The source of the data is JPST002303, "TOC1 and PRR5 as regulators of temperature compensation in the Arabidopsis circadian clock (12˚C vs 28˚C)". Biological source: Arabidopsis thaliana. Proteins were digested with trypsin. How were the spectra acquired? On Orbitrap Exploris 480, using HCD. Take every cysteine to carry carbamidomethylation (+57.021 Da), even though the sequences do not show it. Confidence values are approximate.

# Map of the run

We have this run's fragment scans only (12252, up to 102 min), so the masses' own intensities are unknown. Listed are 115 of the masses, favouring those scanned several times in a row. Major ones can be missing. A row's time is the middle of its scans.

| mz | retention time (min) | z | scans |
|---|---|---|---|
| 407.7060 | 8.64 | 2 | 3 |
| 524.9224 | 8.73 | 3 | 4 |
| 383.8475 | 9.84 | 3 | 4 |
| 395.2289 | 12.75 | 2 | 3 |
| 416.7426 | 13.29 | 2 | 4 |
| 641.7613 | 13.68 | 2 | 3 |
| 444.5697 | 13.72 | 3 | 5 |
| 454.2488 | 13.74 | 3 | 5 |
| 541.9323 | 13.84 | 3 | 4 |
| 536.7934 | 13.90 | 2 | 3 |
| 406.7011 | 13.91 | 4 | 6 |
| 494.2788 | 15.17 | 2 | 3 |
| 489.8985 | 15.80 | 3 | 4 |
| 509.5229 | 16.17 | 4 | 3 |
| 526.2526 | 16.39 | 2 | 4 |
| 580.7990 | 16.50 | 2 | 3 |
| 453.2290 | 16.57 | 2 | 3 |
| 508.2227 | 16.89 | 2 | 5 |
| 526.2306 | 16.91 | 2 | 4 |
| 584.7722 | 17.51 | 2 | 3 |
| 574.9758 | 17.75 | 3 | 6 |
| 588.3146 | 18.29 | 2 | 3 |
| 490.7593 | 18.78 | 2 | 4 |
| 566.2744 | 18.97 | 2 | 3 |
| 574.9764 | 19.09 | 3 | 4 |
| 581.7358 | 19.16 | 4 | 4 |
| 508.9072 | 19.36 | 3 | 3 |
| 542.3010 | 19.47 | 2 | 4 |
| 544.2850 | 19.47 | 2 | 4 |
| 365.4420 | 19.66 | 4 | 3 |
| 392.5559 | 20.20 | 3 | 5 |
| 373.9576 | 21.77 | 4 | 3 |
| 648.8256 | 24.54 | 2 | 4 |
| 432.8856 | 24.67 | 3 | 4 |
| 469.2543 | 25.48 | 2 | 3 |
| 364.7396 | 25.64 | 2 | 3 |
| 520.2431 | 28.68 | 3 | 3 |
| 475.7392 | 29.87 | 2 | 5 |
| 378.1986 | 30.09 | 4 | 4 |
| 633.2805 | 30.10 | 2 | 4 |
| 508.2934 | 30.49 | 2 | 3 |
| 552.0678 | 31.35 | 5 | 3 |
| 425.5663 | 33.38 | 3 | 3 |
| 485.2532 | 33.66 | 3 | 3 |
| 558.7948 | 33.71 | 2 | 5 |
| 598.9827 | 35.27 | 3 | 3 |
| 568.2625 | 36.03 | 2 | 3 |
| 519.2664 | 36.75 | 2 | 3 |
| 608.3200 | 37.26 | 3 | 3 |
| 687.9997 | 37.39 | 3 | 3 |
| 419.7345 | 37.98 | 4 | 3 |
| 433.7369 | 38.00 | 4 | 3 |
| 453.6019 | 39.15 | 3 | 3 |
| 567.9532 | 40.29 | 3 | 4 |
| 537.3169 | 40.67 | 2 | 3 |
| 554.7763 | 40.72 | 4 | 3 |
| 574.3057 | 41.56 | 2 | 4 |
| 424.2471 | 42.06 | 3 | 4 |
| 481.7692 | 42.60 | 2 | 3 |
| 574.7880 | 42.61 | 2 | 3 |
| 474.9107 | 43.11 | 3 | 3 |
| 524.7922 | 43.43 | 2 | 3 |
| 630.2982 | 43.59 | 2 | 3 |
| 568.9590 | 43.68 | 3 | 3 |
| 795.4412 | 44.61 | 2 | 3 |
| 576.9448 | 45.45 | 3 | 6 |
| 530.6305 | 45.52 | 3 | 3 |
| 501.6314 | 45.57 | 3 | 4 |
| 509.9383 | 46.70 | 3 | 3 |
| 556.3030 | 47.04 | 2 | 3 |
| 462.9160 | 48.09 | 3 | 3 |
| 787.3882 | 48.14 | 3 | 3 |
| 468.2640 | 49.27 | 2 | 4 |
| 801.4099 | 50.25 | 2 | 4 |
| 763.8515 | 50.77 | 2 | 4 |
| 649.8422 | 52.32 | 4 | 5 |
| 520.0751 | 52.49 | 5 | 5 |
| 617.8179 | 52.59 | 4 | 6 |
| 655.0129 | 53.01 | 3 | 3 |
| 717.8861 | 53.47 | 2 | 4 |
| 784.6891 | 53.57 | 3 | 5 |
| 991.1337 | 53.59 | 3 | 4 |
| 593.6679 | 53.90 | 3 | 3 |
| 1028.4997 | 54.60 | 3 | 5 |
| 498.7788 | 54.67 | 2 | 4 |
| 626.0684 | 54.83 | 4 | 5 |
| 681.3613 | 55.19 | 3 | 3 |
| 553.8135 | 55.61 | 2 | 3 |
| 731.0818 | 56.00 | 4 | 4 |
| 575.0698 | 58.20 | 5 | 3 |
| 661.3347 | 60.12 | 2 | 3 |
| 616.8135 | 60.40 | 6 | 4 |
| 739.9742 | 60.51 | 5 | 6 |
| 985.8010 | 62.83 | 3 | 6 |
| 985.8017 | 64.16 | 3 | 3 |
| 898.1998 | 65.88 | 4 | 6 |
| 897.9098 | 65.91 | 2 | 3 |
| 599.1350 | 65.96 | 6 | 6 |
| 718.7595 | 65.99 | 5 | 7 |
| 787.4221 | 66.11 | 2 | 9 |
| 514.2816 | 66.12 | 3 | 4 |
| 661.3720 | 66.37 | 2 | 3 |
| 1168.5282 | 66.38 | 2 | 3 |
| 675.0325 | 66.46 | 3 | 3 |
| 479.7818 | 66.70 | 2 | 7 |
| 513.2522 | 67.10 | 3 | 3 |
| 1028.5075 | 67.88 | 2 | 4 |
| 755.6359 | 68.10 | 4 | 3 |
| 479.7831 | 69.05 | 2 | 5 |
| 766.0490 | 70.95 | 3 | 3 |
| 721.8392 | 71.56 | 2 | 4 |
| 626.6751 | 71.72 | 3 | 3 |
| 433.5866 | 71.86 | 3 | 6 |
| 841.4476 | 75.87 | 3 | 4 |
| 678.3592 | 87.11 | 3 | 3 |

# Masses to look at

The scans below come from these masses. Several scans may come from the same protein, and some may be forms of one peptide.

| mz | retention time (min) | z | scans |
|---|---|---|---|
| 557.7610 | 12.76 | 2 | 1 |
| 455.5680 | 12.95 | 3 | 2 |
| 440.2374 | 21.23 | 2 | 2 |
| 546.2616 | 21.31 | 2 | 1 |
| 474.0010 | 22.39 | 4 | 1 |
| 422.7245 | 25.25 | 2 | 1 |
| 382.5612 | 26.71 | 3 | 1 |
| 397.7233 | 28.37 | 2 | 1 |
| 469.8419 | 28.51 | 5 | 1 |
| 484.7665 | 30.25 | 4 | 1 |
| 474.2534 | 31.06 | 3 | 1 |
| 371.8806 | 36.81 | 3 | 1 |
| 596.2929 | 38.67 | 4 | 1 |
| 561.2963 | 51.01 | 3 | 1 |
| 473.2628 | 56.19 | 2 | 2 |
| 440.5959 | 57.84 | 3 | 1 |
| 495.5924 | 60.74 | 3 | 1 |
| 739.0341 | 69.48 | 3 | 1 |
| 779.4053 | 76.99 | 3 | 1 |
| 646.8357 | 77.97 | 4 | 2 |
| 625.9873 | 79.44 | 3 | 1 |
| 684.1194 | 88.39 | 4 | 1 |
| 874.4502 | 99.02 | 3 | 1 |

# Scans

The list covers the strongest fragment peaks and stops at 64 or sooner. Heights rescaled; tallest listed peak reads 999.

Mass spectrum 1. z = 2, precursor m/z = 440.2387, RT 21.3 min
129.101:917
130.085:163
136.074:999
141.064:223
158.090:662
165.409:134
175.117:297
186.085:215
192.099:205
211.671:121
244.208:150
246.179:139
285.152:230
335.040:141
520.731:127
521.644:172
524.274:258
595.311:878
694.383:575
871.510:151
Fragment ions:
m/z 175.117: y1
m/z 524.274: y4
m/z 595.311: y5
m/z 694.383: y6
m/z 186.085: b2
m/z 285.152: b3
m/z 158.090: a2
m/z 136.074: Imm-Y
Best candidate: NAVASYVR
Posterior probability: 99%
Alternatives: nothing close

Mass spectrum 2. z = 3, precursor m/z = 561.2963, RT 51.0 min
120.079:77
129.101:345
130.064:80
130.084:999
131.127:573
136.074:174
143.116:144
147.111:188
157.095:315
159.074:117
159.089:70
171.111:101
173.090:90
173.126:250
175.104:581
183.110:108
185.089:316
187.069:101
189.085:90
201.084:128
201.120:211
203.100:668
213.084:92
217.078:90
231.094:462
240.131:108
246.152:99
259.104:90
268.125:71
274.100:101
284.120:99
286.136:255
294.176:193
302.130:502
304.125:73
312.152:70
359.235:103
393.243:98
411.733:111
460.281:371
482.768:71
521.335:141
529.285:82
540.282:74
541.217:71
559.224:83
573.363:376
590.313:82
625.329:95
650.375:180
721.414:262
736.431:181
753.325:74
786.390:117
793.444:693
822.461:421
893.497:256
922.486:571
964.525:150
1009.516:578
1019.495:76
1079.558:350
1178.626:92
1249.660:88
Fragment ions:
m/z 147.111: y1
m/z 294.176: y2
m/z 393.243: y3
m/z 521.335: y4
m/z 650.375: y5
m/z 721.414: y6
m/z 822.461: y7
m/z 411.733: y7^2+
m/z 893.497: y8
m/z 964.525: y9
m/z 482.768: y9^2+
m/z 1079.558: y10
m/z 540.282: y10^2+
m/z 1178.626: y11
m/z 1249.660: y12
m/z 625.329: y12^2+
m/z 203.100: b2
m/z 129.101: y1-H2O
m/z 130.084: y1-NH3
m/z 185.089: b2-H2O
m/z 286.136: b3-H2O
m/z 175.104: a2
m/z 284.120: internal-TEA-H2O
m/z 302.130: internal-TEA
m/z 120.079: Imm-F
Best candidate: TTTEAVDAATAEKVFK
Posterior probability: 99%
Alternatives: nothing close

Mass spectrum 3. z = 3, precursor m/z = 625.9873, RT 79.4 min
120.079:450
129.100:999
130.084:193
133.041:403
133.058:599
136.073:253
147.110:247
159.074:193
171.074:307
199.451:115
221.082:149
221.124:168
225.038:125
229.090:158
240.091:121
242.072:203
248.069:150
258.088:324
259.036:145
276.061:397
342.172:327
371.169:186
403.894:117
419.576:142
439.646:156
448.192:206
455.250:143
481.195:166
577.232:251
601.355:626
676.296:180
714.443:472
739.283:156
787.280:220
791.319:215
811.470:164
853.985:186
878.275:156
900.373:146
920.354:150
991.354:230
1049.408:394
Fragment ions:
m/z 147.110: y1
m/z 601.355: y5
m/z 714.443: y6
m/z 448.192: b3
m/z 577.232: b4
m/z 676.296: b5
m/z 791.319: b6
m/z 1049.408: b8
m/z 129.100: y1-H2O
m/z 130.084: y1-NH3
m/z 342.172: internal-INN
m/z 481.195: internal-HEVD
m/z 120.079: Imm-F
m/z 136.073: Imm-Y
Best candidate: YFHEVDEELINNLIK
Posterior probability: 90%
Alternatives: nothing close

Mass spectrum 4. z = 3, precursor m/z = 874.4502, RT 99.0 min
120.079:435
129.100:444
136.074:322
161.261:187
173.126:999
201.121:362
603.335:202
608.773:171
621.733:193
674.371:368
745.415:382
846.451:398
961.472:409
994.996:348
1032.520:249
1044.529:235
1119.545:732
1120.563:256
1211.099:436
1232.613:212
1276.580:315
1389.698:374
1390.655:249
Fragment ions:
m/z 603.335: y5
m/z 674.371: y6
m/z 745.415: y7
m/z 846.451: y8
m/z 961.472: y9
m/z 1032.520: y10
m/z 1119.545: y11
m/z 1232.613: y12
m/z 994.996: y19^2+
m/z 1211.099: y23^2+
m/z 201.121: b2
m/z 1276.580: b12
m/z 1389.698: b13
m/z 1044.529: b21-H2O^2+
m/z 173.126: a2
m/z 120.079: Imm-F
Best candidate: SIADFVDSGRDLILSADTAASDLIR
Posterior probability: 90%
Alternatives: nothing close

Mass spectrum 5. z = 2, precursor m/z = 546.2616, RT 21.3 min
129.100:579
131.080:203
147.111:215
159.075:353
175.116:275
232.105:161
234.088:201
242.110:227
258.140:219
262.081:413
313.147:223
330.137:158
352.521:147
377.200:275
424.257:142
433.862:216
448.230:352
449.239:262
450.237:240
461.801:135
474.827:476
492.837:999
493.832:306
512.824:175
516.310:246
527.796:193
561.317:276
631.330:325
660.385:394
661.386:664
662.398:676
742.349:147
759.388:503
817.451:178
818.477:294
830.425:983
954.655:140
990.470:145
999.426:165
Fragment ions:
m/z 175.116: y1
m/z 516.310: y4
m/z 631.330: y5
m/z 759.388: y6
m/z 830.425: y7
m/z 262.081: b2
m/z 234.088: a2
Best candidate: TCAQDEVLR
Posterior probability: 99%
Alternatives: nothing close
Probable co-eluting peptide: ASNGVVIATEK [z=2] - y1 147.111, b2 159.075, b4 330.137, y3 377.200, y4 448.230, y5 561.317, y6 660.385

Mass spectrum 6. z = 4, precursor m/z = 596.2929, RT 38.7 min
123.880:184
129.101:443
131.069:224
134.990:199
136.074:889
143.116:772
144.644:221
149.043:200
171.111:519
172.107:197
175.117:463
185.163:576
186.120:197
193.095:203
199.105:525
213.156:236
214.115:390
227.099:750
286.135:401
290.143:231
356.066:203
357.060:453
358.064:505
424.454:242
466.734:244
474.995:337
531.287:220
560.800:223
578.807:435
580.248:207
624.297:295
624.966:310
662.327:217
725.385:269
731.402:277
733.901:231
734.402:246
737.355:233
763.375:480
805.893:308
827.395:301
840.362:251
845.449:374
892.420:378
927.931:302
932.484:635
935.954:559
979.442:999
Fragment ions:
m/z 175.117: y1
m/z 531.287: y4
m/z 731.402: y6
m/z 845.449: y7
m/z 932.484: y8
m/z 737.355: y13^2+
m/z 805.893: y14^2+
m/z 935.954: y16^2+
m/z 624.297: y16^3+
m/z 171.111: b2
m/z 286.135: b3
m/z 143.116: a2
m/z 136.074: Imm-Y
Best candidate: LGDPEPYHQAENVSNSLNNKR
Posterior probability: 90%
Alternatives: nothing close

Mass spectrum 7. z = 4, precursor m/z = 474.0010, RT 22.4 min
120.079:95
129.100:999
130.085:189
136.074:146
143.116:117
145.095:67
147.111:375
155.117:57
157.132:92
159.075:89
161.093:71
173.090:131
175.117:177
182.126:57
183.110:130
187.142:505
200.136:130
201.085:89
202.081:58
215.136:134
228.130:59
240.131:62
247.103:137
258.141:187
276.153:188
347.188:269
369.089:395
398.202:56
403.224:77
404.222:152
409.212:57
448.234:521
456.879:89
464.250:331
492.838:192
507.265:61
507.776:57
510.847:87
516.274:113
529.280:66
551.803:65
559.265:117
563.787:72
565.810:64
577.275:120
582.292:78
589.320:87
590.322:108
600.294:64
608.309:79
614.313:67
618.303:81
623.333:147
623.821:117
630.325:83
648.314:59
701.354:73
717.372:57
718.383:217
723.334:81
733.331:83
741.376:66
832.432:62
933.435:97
Fragment ions:
m/z 147.111: y1
m/z 276.153: y2
m/z 347.188: y3
m/z 448.234: y4
m/z 577.275: y5
m/z 648.314: y6
m/z 933.435: y9
m/z 215.136: b2
m/z 832.432: b8
m/z 565.810: b11^2+
m/z 623.333: b12^2+
m/z 129.100: y1-H2O
m/z 130.085: y1-NH3
m/z 258.141: y2-H2O
m/z 559.265: y5-H2O
m/z 507.776: b10-NH3^2+
m/z 187.142: a2
Best candidate: TLKGETTTKAVDAETAEK
Posterior probability: 99%
Alternatives: nothing close

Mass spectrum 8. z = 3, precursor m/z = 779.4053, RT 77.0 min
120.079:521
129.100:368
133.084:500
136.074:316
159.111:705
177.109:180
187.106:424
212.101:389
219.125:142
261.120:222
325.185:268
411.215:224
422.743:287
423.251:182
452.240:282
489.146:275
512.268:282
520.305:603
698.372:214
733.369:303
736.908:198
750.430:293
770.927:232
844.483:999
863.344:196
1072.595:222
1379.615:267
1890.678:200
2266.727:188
Fragment ions:
m/z 423.251: y3
m/z 520.305: y4
m/z 844.483: y7
m/z 422.743: y7^2+
m/z 1072.595: y9
m/z 187.106: b2
m/z 1379.615: b13
m/z 129.100: y1-H2O
m/z 159.111: a2
m/z 212.101: internal-PN
m/z 261.120: internal-PY
m/z 325.185: internal-IPN
m/z 136.074: Imm-Y
Best candidate: SVIGDKGYVSEEDIPNLPYLK
Posterior probability: 90%
Alternatives: nothing close

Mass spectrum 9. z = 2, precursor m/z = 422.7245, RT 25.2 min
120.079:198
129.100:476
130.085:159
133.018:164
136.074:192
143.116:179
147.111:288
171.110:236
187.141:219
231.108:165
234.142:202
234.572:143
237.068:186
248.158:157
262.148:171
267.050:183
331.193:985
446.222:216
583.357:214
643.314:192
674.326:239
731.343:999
Fragment ions:
m/z 147.111: y1
m/z 234.142: y2
m/z 331.193: y3
m/z 446.222: y4
m/z 674.326: y6
m/z 731.343: y7
m/z 171.110: b2
m/z 129.100: y1-H2O
m/z 130.085: y1-NH3
m/z 143.116: a2
Best candidate: LGLDDPSK
Posterior probability: 99%
Alternatives: nothing close

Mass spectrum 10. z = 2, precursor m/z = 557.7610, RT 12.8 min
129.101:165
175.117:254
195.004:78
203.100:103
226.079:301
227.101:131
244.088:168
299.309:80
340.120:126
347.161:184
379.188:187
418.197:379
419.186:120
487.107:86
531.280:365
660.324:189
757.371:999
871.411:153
Fragment ions:
m/z 175.117: y1
m/z 347.161: y3
m/z 418.197: y4
m/z 531.280: y5
m/z 660.324: y6
m/z 757.371: y7
m/z 379.188: y7^2+
m/z 871.411: y8
m/z 244.088: b2
m/z 226.079: b2-H2O
m/z 340.120: b3-H2O
m/z 227.101: internal-PE
Best candidate: ENNPELAGDR
Posterior probability: 99%
Alternatives: nothing close

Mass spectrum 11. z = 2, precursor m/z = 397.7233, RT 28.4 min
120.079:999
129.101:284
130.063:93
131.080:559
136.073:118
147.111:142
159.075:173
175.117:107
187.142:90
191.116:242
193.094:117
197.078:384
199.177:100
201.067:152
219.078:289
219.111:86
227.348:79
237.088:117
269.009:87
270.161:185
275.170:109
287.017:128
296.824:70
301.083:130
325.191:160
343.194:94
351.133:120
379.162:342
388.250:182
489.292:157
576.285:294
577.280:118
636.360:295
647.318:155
Fragment ions:
m/z 147.111: y1
m/z 275.170: y3
m/z 388.250: y4
m/z 489.292: y5
m/z 636.360: y6
m/z 159.075: b2
m/z 129.101: y1-H2O
m/z 131.080: a2
m/z 343.194: internal-TLGA
m/z 120.079: Imm-F
Best candidate: SAFTLGAK
Posterior probability: 95%
Alternatives: nothing close

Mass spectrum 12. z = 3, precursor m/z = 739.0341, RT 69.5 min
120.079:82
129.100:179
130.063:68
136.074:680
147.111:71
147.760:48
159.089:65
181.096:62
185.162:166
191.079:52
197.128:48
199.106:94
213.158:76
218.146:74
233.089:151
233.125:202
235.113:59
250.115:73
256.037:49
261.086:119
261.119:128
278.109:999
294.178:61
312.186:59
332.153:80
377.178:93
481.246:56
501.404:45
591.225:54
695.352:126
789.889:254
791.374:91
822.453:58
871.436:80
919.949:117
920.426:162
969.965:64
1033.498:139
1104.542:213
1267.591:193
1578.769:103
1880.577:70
Fragment ions:
m/z 147.111: y1
m/z 218.146: y2
m/z 791.374: y7
m/z 920.426: y8
m/z 1033.498: y9
m/z 1104.542: y10
m/z 1267.591: y11
m/z 1578.769: y14
m/z 789.889: y14^2+
m/z 871.436: y15^2+
m/z 919.949: y16^2+
m/z 278.109: b2
m/z 377.178: b3
m/z 129.100: y1-H2O
m/z 261.086: b2-NH3
m/z 250.115: a2
m/z 181.096: internal-PT-H2O
m/z 199.106: internal-PT
m/z 233.125: internal-PY-CO
m/z 261.119: internal-PY
m/z 294.178: internal-PTL-H2O
m/z 312.186: internal-PTL
m/z 136.074: Imm-Y
Best candidate: YNVPYPTLYAIESENKDAK
Posterior probability: 99%
Alternatives: nothing close

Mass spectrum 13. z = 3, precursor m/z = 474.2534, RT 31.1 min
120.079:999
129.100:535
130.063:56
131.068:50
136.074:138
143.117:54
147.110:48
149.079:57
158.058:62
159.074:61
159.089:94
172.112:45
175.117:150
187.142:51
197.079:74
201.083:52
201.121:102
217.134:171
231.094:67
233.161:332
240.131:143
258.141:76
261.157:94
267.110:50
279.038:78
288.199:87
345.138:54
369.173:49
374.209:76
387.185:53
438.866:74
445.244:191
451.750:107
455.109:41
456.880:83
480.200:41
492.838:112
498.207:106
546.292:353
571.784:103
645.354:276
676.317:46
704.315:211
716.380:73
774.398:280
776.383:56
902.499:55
Fragment ions:
m/z 175.117: y1
m/z 374.209: y3
m/z 445.244: y4
m/z 546.292: y5
m/z 645.354: y6
m/z 774.398: y7
m/z 902.499: y8
m/z 451.750: y8^2+
m/z 261.157: b2
m/z 776.383: b6
m/z 571.784: y10-H2O^2+
m/z 233.161: a2
m/z 201.121: internal-VT
m/z 240.131: internal-EK-H2O
m/z 258.141: internal-EK
m/z 369.173: internal-EEK-H2O
m/z 387.185: internal-EEK
m/z 120.079: Imm-F
Best candidate: FLEEKEVTAQAR
Posterior probability: 99%
Alternatives: nothing close

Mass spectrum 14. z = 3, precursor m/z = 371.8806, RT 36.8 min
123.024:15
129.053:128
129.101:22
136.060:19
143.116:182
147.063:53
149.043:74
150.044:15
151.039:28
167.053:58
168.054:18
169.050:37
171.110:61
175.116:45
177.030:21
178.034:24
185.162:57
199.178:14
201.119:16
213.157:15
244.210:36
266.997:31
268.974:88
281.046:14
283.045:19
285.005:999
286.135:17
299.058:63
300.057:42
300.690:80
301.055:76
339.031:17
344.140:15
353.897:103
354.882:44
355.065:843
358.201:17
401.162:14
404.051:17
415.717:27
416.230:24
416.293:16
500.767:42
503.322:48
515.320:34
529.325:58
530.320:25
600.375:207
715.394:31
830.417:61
Relative to scan 9, the neutral mass is about 269.19 Da heavier. Shared peaks include scan 9's b2. Shifted by that mass: scan 9's y1 to 416.293 (y3 here), y2 to 503.322 (y4 here), y3 to 600.375 (y5 here), y4 to 715.394 (y6 here).
Fragment ions:
m/z 175.116: y1
m/z 416.293: y3
m/z 503.322: y4
m/z 600.375: y5
m/z 300.690: y5^2+
m/z 715.394: y6
m/z 358.201: y6^2+
m/z 830.417: y7
m/z 415.717: y7^2+
m/z 500.767: y9^2+
m/z 171.110: b2
m/z 143.116: a2
Best candidate: LGLDDPSKLR
Posterior probability: 99%
Alternatives: nothing close

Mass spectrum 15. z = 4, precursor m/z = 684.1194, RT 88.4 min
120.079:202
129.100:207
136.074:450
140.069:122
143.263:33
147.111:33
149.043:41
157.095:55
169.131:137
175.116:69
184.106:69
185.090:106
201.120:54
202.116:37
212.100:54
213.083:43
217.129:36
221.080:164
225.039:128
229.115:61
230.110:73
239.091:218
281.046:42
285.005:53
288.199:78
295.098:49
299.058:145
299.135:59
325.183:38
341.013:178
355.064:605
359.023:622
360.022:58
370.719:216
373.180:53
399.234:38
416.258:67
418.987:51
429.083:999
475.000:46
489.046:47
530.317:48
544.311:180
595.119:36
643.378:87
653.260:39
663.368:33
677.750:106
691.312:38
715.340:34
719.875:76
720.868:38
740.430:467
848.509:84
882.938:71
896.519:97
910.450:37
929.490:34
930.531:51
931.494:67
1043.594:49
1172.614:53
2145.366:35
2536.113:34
Fragment ions:
m/z 175.116: y1
m/z 416.258: y3
m/z 544.311: y4
m/z 643.378: y5
m/z 740.430: y6
m/z 370.719: y6^2+
m/z 896.519: y8
m/z 1043.594: y9
m/z 1172.614: y10
m/z 230.110: b2
m/z 399.234: y3-NH3
m/z 212.100: b2-H2O
m/z 213.083: b2-NH3
m/z 910.450: b15-H2O^2+
m/z 202.116: a2
m/z 325.183: internal-PVQ
m/z 373.180: internal-PFQ
m/z 120.079: Imm-F
Best candidate: QTPFQQFKEEVAKEFGVPVQLQR
Posterior probability: 90%
Alternatives: nothing close

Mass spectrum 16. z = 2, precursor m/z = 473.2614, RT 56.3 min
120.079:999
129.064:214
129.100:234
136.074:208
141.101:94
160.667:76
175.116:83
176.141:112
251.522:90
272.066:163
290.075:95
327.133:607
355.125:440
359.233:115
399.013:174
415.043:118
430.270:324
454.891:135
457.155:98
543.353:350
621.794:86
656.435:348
Fragment ions:
m/z 175.116: y1
m/z 359.233: y3
m/z 430.270: y4
m/z 543.353: y5
m/z 656.435: y6
m/z 290.075: b2
m/z 272.066: b2-H2O
Best candidate: ECLLAALR
Posterior probability: 99%
Alternatives: nothing close

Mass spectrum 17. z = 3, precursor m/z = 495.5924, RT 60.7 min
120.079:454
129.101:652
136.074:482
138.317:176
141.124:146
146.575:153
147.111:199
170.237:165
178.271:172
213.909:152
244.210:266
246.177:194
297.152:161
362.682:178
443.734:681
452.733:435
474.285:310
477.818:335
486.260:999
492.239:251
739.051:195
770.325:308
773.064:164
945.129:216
Fragment ions:
m/z 147.111: y1
m/z 246.177: y2
m/z 474.285: y4
m/z 492.239: b4
m/z 770.325: b6
m/z 129.101: y1-H2O
m/z 120.079: Imm-F
m/z 136.074: Imm-Y
Best candidate: KESFYDLQLDVK
Posterior probability: 90%
Alternatives: nothing close

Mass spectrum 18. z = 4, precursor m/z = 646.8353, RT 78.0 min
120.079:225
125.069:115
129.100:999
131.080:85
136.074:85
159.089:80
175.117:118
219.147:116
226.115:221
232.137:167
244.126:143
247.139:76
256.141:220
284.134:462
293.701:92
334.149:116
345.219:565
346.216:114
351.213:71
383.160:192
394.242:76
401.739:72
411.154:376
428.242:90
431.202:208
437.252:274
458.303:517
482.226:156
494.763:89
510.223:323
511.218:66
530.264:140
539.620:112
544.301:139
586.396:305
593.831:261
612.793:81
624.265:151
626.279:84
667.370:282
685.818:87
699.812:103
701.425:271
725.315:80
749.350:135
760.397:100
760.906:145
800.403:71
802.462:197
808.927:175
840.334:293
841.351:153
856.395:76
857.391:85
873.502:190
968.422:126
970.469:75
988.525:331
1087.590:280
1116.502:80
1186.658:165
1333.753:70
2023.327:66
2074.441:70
Fragment ions:
m/z 175.117: y1
m/z 232.137: y2
m/z 345.219: y3
m/z 458.303: y4
m/z 586.396: y5
m/z 293.701: y5^2+
m/z 701.425: y6
m/z 351.213: y6^2+
m/z 802.462: y7
m/z 401.739: y7^2+
m/z 873.502: y8
m/z 437.252: y8^2+
m/z 988.525: y9
m/z 494.763: y9^2+
m/z 1087.590: y10
m/z 544.301: y10^2+
m/z 1186.658: y11
m/z 593.831: y11^2+
m/z 667.370: y12^2+
m/z 760.397: y13^2+
m/z 808.927: y14^2+
m/z 539.620: y14^3+
m/z 411.154: b4
m/z 510.223: b5
m/z 624.265: b6
m/z 725.315: b7
m/z 840.334: b8
m/z 968.422: b9
m/z 626.279: b11^2+
m/z 699.812: b12^2+
m/z 749.350: b13^2+
m/z 856.395: b15^2+
m/z 428.242: y8-H2O^2+
m/z 131.080: a2
m/z 383.160: a4
m/z 482.226: a5
m/z 219.147: internal-FV-CO
m/z 244.126: internal-DK
m/z 247.139: internal-FV
m/z 256.141: internal-PW-CO
m/z 284.134: internal-PW
m/z 334.149: internal-WF
m/z 431.202: internal-PWF
m/z 120.079: Imm-F
m/z 159.089: Imm-W
Best candidate: ASDHVNTDKPWFVVDATDKILGR
Posterior probability: 99%
Alternatives: nothing close

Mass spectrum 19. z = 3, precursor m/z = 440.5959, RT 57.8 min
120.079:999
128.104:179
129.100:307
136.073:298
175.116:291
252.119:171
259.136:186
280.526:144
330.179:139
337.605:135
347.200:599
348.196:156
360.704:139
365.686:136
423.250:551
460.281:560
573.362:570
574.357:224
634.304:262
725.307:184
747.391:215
Fragment ions:
m/z 175.116: y1
m/z 347.200: y3
m/z 460.281: y4
m/z 573.362: y5
m/z 634.304: b6
m/z 747.391: b7
m/z 259.136: y2-NH3
m/z 365.686: b7-NH3^2+
m/z 120.079: Imm-F
Best candidate: FSGKDVILIATR
Posterior probability: 90%
Alternatives: nothing close

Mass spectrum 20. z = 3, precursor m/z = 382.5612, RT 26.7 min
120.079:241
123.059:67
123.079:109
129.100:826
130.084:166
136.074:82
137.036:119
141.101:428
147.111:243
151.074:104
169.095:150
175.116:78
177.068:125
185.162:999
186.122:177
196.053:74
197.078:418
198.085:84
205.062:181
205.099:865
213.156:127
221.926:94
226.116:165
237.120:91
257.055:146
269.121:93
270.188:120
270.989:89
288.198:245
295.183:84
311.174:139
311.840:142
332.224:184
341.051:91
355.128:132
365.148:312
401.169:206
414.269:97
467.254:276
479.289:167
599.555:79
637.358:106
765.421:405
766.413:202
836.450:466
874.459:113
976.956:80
Fragment ions:
m/z 147.111: y1
m/z 332.224: y3
m/z 479.289: y4
m/z 637.358: y6
m/z 765.421: y8
m/z 836.450: y9
m/z 467.254: y10^2+
m/z 311.840: y10^3+
m/z 213.156: b2
m/z 129.100: y1-H2O
m/z 130.084: y1-NH3
m/z 185.162: a2
m/z 226.116: internal-PAG
m/z 120.079: Imm-F
Best candidate: VIPAGASAFGKK
Posterior probability: 99%
Alternatives: nothing close

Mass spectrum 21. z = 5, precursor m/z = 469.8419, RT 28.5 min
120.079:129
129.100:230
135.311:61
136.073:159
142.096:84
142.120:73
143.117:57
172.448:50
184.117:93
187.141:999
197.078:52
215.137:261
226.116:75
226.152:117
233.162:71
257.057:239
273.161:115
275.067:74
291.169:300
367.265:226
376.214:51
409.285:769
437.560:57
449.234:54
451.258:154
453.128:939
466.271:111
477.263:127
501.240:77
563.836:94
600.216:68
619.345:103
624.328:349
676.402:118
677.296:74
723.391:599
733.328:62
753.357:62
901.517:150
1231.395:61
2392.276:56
Fragment ions:
m/z 466.271: y3
m/z 676.402: y5
m/z 901.517: y7
m/z 451.258: y7^2+
m/z 563.836: y9^2+
m/z 215.137: b2
m/z 619.345: y10-NH3^2+
m/z 187.141: a2
m/z 136.073: Imm-Y
Best candidate: LTSHNCYSQQPKPQPIKYR
Posterior probability: 90%
Alternatives: nothing close
Probable co-eluting peptide: TIVFTQTK [z=2] - y3 376.214, y4 477.263, y5 624.328, y6 723.391

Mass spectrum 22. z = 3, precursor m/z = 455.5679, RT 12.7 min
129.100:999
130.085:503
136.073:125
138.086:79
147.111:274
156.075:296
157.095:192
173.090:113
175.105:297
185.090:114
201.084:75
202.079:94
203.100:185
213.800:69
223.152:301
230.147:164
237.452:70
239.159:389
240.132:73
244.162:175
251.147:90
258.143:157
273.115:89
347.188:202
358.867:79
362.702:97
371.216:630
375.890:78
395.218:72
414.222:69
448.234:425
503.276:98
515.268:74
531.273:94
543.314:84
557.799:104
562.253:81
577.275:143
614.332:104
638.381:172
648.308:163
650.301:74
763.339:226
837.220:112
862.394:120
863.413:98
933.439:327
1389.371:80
Compared with scan 7, the neutral mass is about 528.29 Da lighter. Recurring here: that scan's y1, y3, y4, y5, y6 and y9.
Fragment ions:
m/z 147.111: y1
m/z 347.188: y3
m/z 448.234: y4
m/z 577.275: y5
m/z 648.308: y6
m/z 763.339: y7
m/z 933.439: y9
m/z 531.273: y10^2+
m/z 203.100: b2
m/z 503.276: b5
m/z 129.100: y1-H2O
m/z 130.085: y1-NH3
m/z 258.143: y2-H2O
m/z 185.090: b2-H2O
m/z 175.105: a2
Best candidate: TTTKAVDAETAEK
Posterior probability: 99%
Alternatives: nothing close

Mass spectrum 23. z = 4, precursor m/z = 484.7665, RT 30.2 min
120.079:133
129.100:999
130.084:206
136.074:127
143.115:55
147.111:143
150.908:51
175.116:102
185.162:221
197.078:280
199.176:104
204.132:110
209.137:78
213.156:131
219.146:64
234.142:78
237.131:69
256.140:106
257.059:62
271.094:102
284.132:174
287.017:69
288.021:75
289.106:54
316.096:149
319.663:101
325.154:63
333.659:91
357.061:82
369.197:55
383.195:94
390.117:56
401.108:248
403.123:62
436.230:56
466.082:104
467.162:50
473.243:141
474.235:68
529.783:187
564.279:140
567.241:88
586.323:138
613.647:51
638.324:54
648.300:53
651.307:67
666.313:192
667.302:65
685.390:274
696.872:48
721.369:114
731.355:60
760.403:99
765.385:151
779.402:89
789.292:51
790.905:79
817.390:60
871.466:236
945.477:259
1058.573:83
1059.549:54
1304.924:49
Fragment ions:
m/z 147.111: y1
m/z 234.142: y2
m/z 760.403: y6
m/z 945.477: y8
m/z 473.243: y8^2+
m/z 1058.573: y9
m/z 529.783: y9^2+
m/z 586.323: y10^2+
m/z 666.313: b6
m/z 333.659: b6^2+
m/z 765.385: b7
m/z 383.195: b7^2+
m/z 129.100: y1-H2O
m/z 130.084: y1-NH3
m/z 648.300: b6-H2O
Best candidate: VKEGDHVIIGQCRPLSK
Posterior probability: 90%
Alternatives: nothing close

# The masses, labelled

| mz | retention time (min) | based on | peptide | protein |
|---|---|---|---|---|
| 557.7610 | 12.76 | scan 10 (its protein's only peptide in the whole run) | ENNPELAGDR | EIF2B (rests on one peptide) |
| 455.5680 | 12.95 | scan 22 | TTTKAVDAETAEK | spg of Streptococcus sp., a contaminant |
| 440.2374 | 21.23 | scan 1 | NAVASYVR | F15G16.80 |
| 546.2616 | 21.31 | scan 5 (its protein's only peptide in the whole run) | TCAQDEVLR | ATHA2-1 (rests on one peptide) |
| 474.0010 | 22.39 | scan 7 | TLKGETTTKAVDAETAEK | spg of Streptococcus sp., a contaminant |
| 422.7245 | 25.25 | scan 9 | LGLDDPSK | UBP13 (or a close relative) |
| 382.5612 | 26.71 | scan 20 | VIPAGASAFGKK | RPS11C |
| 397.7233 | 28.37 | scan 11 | SAFTLGAK | F15G16.80 |
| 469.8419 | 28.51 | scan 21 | LTSHNCYSQQPKPQPIKYR | UBP13 (or a close relative) |
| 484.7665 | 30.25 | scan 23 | VKEGDHVIIGQCRPLSK | RPS11C |
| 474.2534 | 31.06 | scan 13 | FLEEKEVTAQAR | NTF2 |
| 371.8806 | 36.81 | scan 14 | LGLDDPSKLR | UBP13 (or a close relative) |
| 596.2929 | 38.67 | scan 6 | LGDPEPYHQAENVSNSLNNKR | F15G16.80 |
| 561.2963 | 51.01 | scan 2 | TTTEAVDAATAEKVFK | spg of Streptococcus sp., a contaminant |
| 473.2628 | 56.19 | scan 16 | ECLLAALR | Tetratricopeptide repeat (TPR)-containing protein (A0A5S9YHS6) |
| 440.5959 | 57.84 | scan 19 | FSGKDVILIATR | RPS7A |
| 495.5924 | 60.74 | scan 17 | KESFYDLQLDVK | UBP13 (or a close relative) |
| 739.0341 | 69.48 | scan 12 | YNVPYPTLYAIESENKDAK | Glutathione S-transferase 3, mitochondrial (F4IBL0) |
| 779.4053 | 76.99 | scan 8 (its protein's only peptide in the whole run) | SVIGDKGYVSEEDIPNLPYLK | CYP83B1 (rests on one peptide) |
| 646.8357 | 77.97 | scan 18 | ASDHVNTDKPWFVVDATDKILGR | RPL13 |
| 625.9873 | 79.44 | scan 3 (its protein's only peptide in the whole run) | YFHEVDEELINNLIK | KCR1 (rests on one peptide) |
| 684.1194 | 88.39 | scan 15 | QTPFQQFKEEVAKEFGVPVQLQR | UBP13 (or a close relative) |
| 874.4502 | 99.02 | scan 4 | SIADFVDSGRDLILSADTAASDLIR | OST48 |

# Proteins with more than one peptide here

- Scans 1, 6 and 11: 3 peptides of Uncharacterized protein F15G16.80 (F15G16.80, Q9M369). These scans cover residues 64-71, 341-348 and 394-414 of its 1388 residues.
- Scans 2, 7 and 22: 3 peptides of Immunoglobulin G-binding protein G (spg, P06654, Streptococcus sp.), a common contaminant. These scans cover residues 242-257 and 307-324 of its 448 residues.
- Scans 9, 14, 15, 17 and 21: 5 peptides of Ubiquitin C-terminal hydrolase 13 (UBP13, Q84WU2). These scans cover residues 329-340, 602-624 and 837-865 of its 1115 residues. Each could also come from a close relative.
- Scans 20 and 23: 2 peptides of Small ribosomal subunit protein uS17x (RPS11C, P42733). These scans cover residues 118-134 and 143-154 of its 159 residues.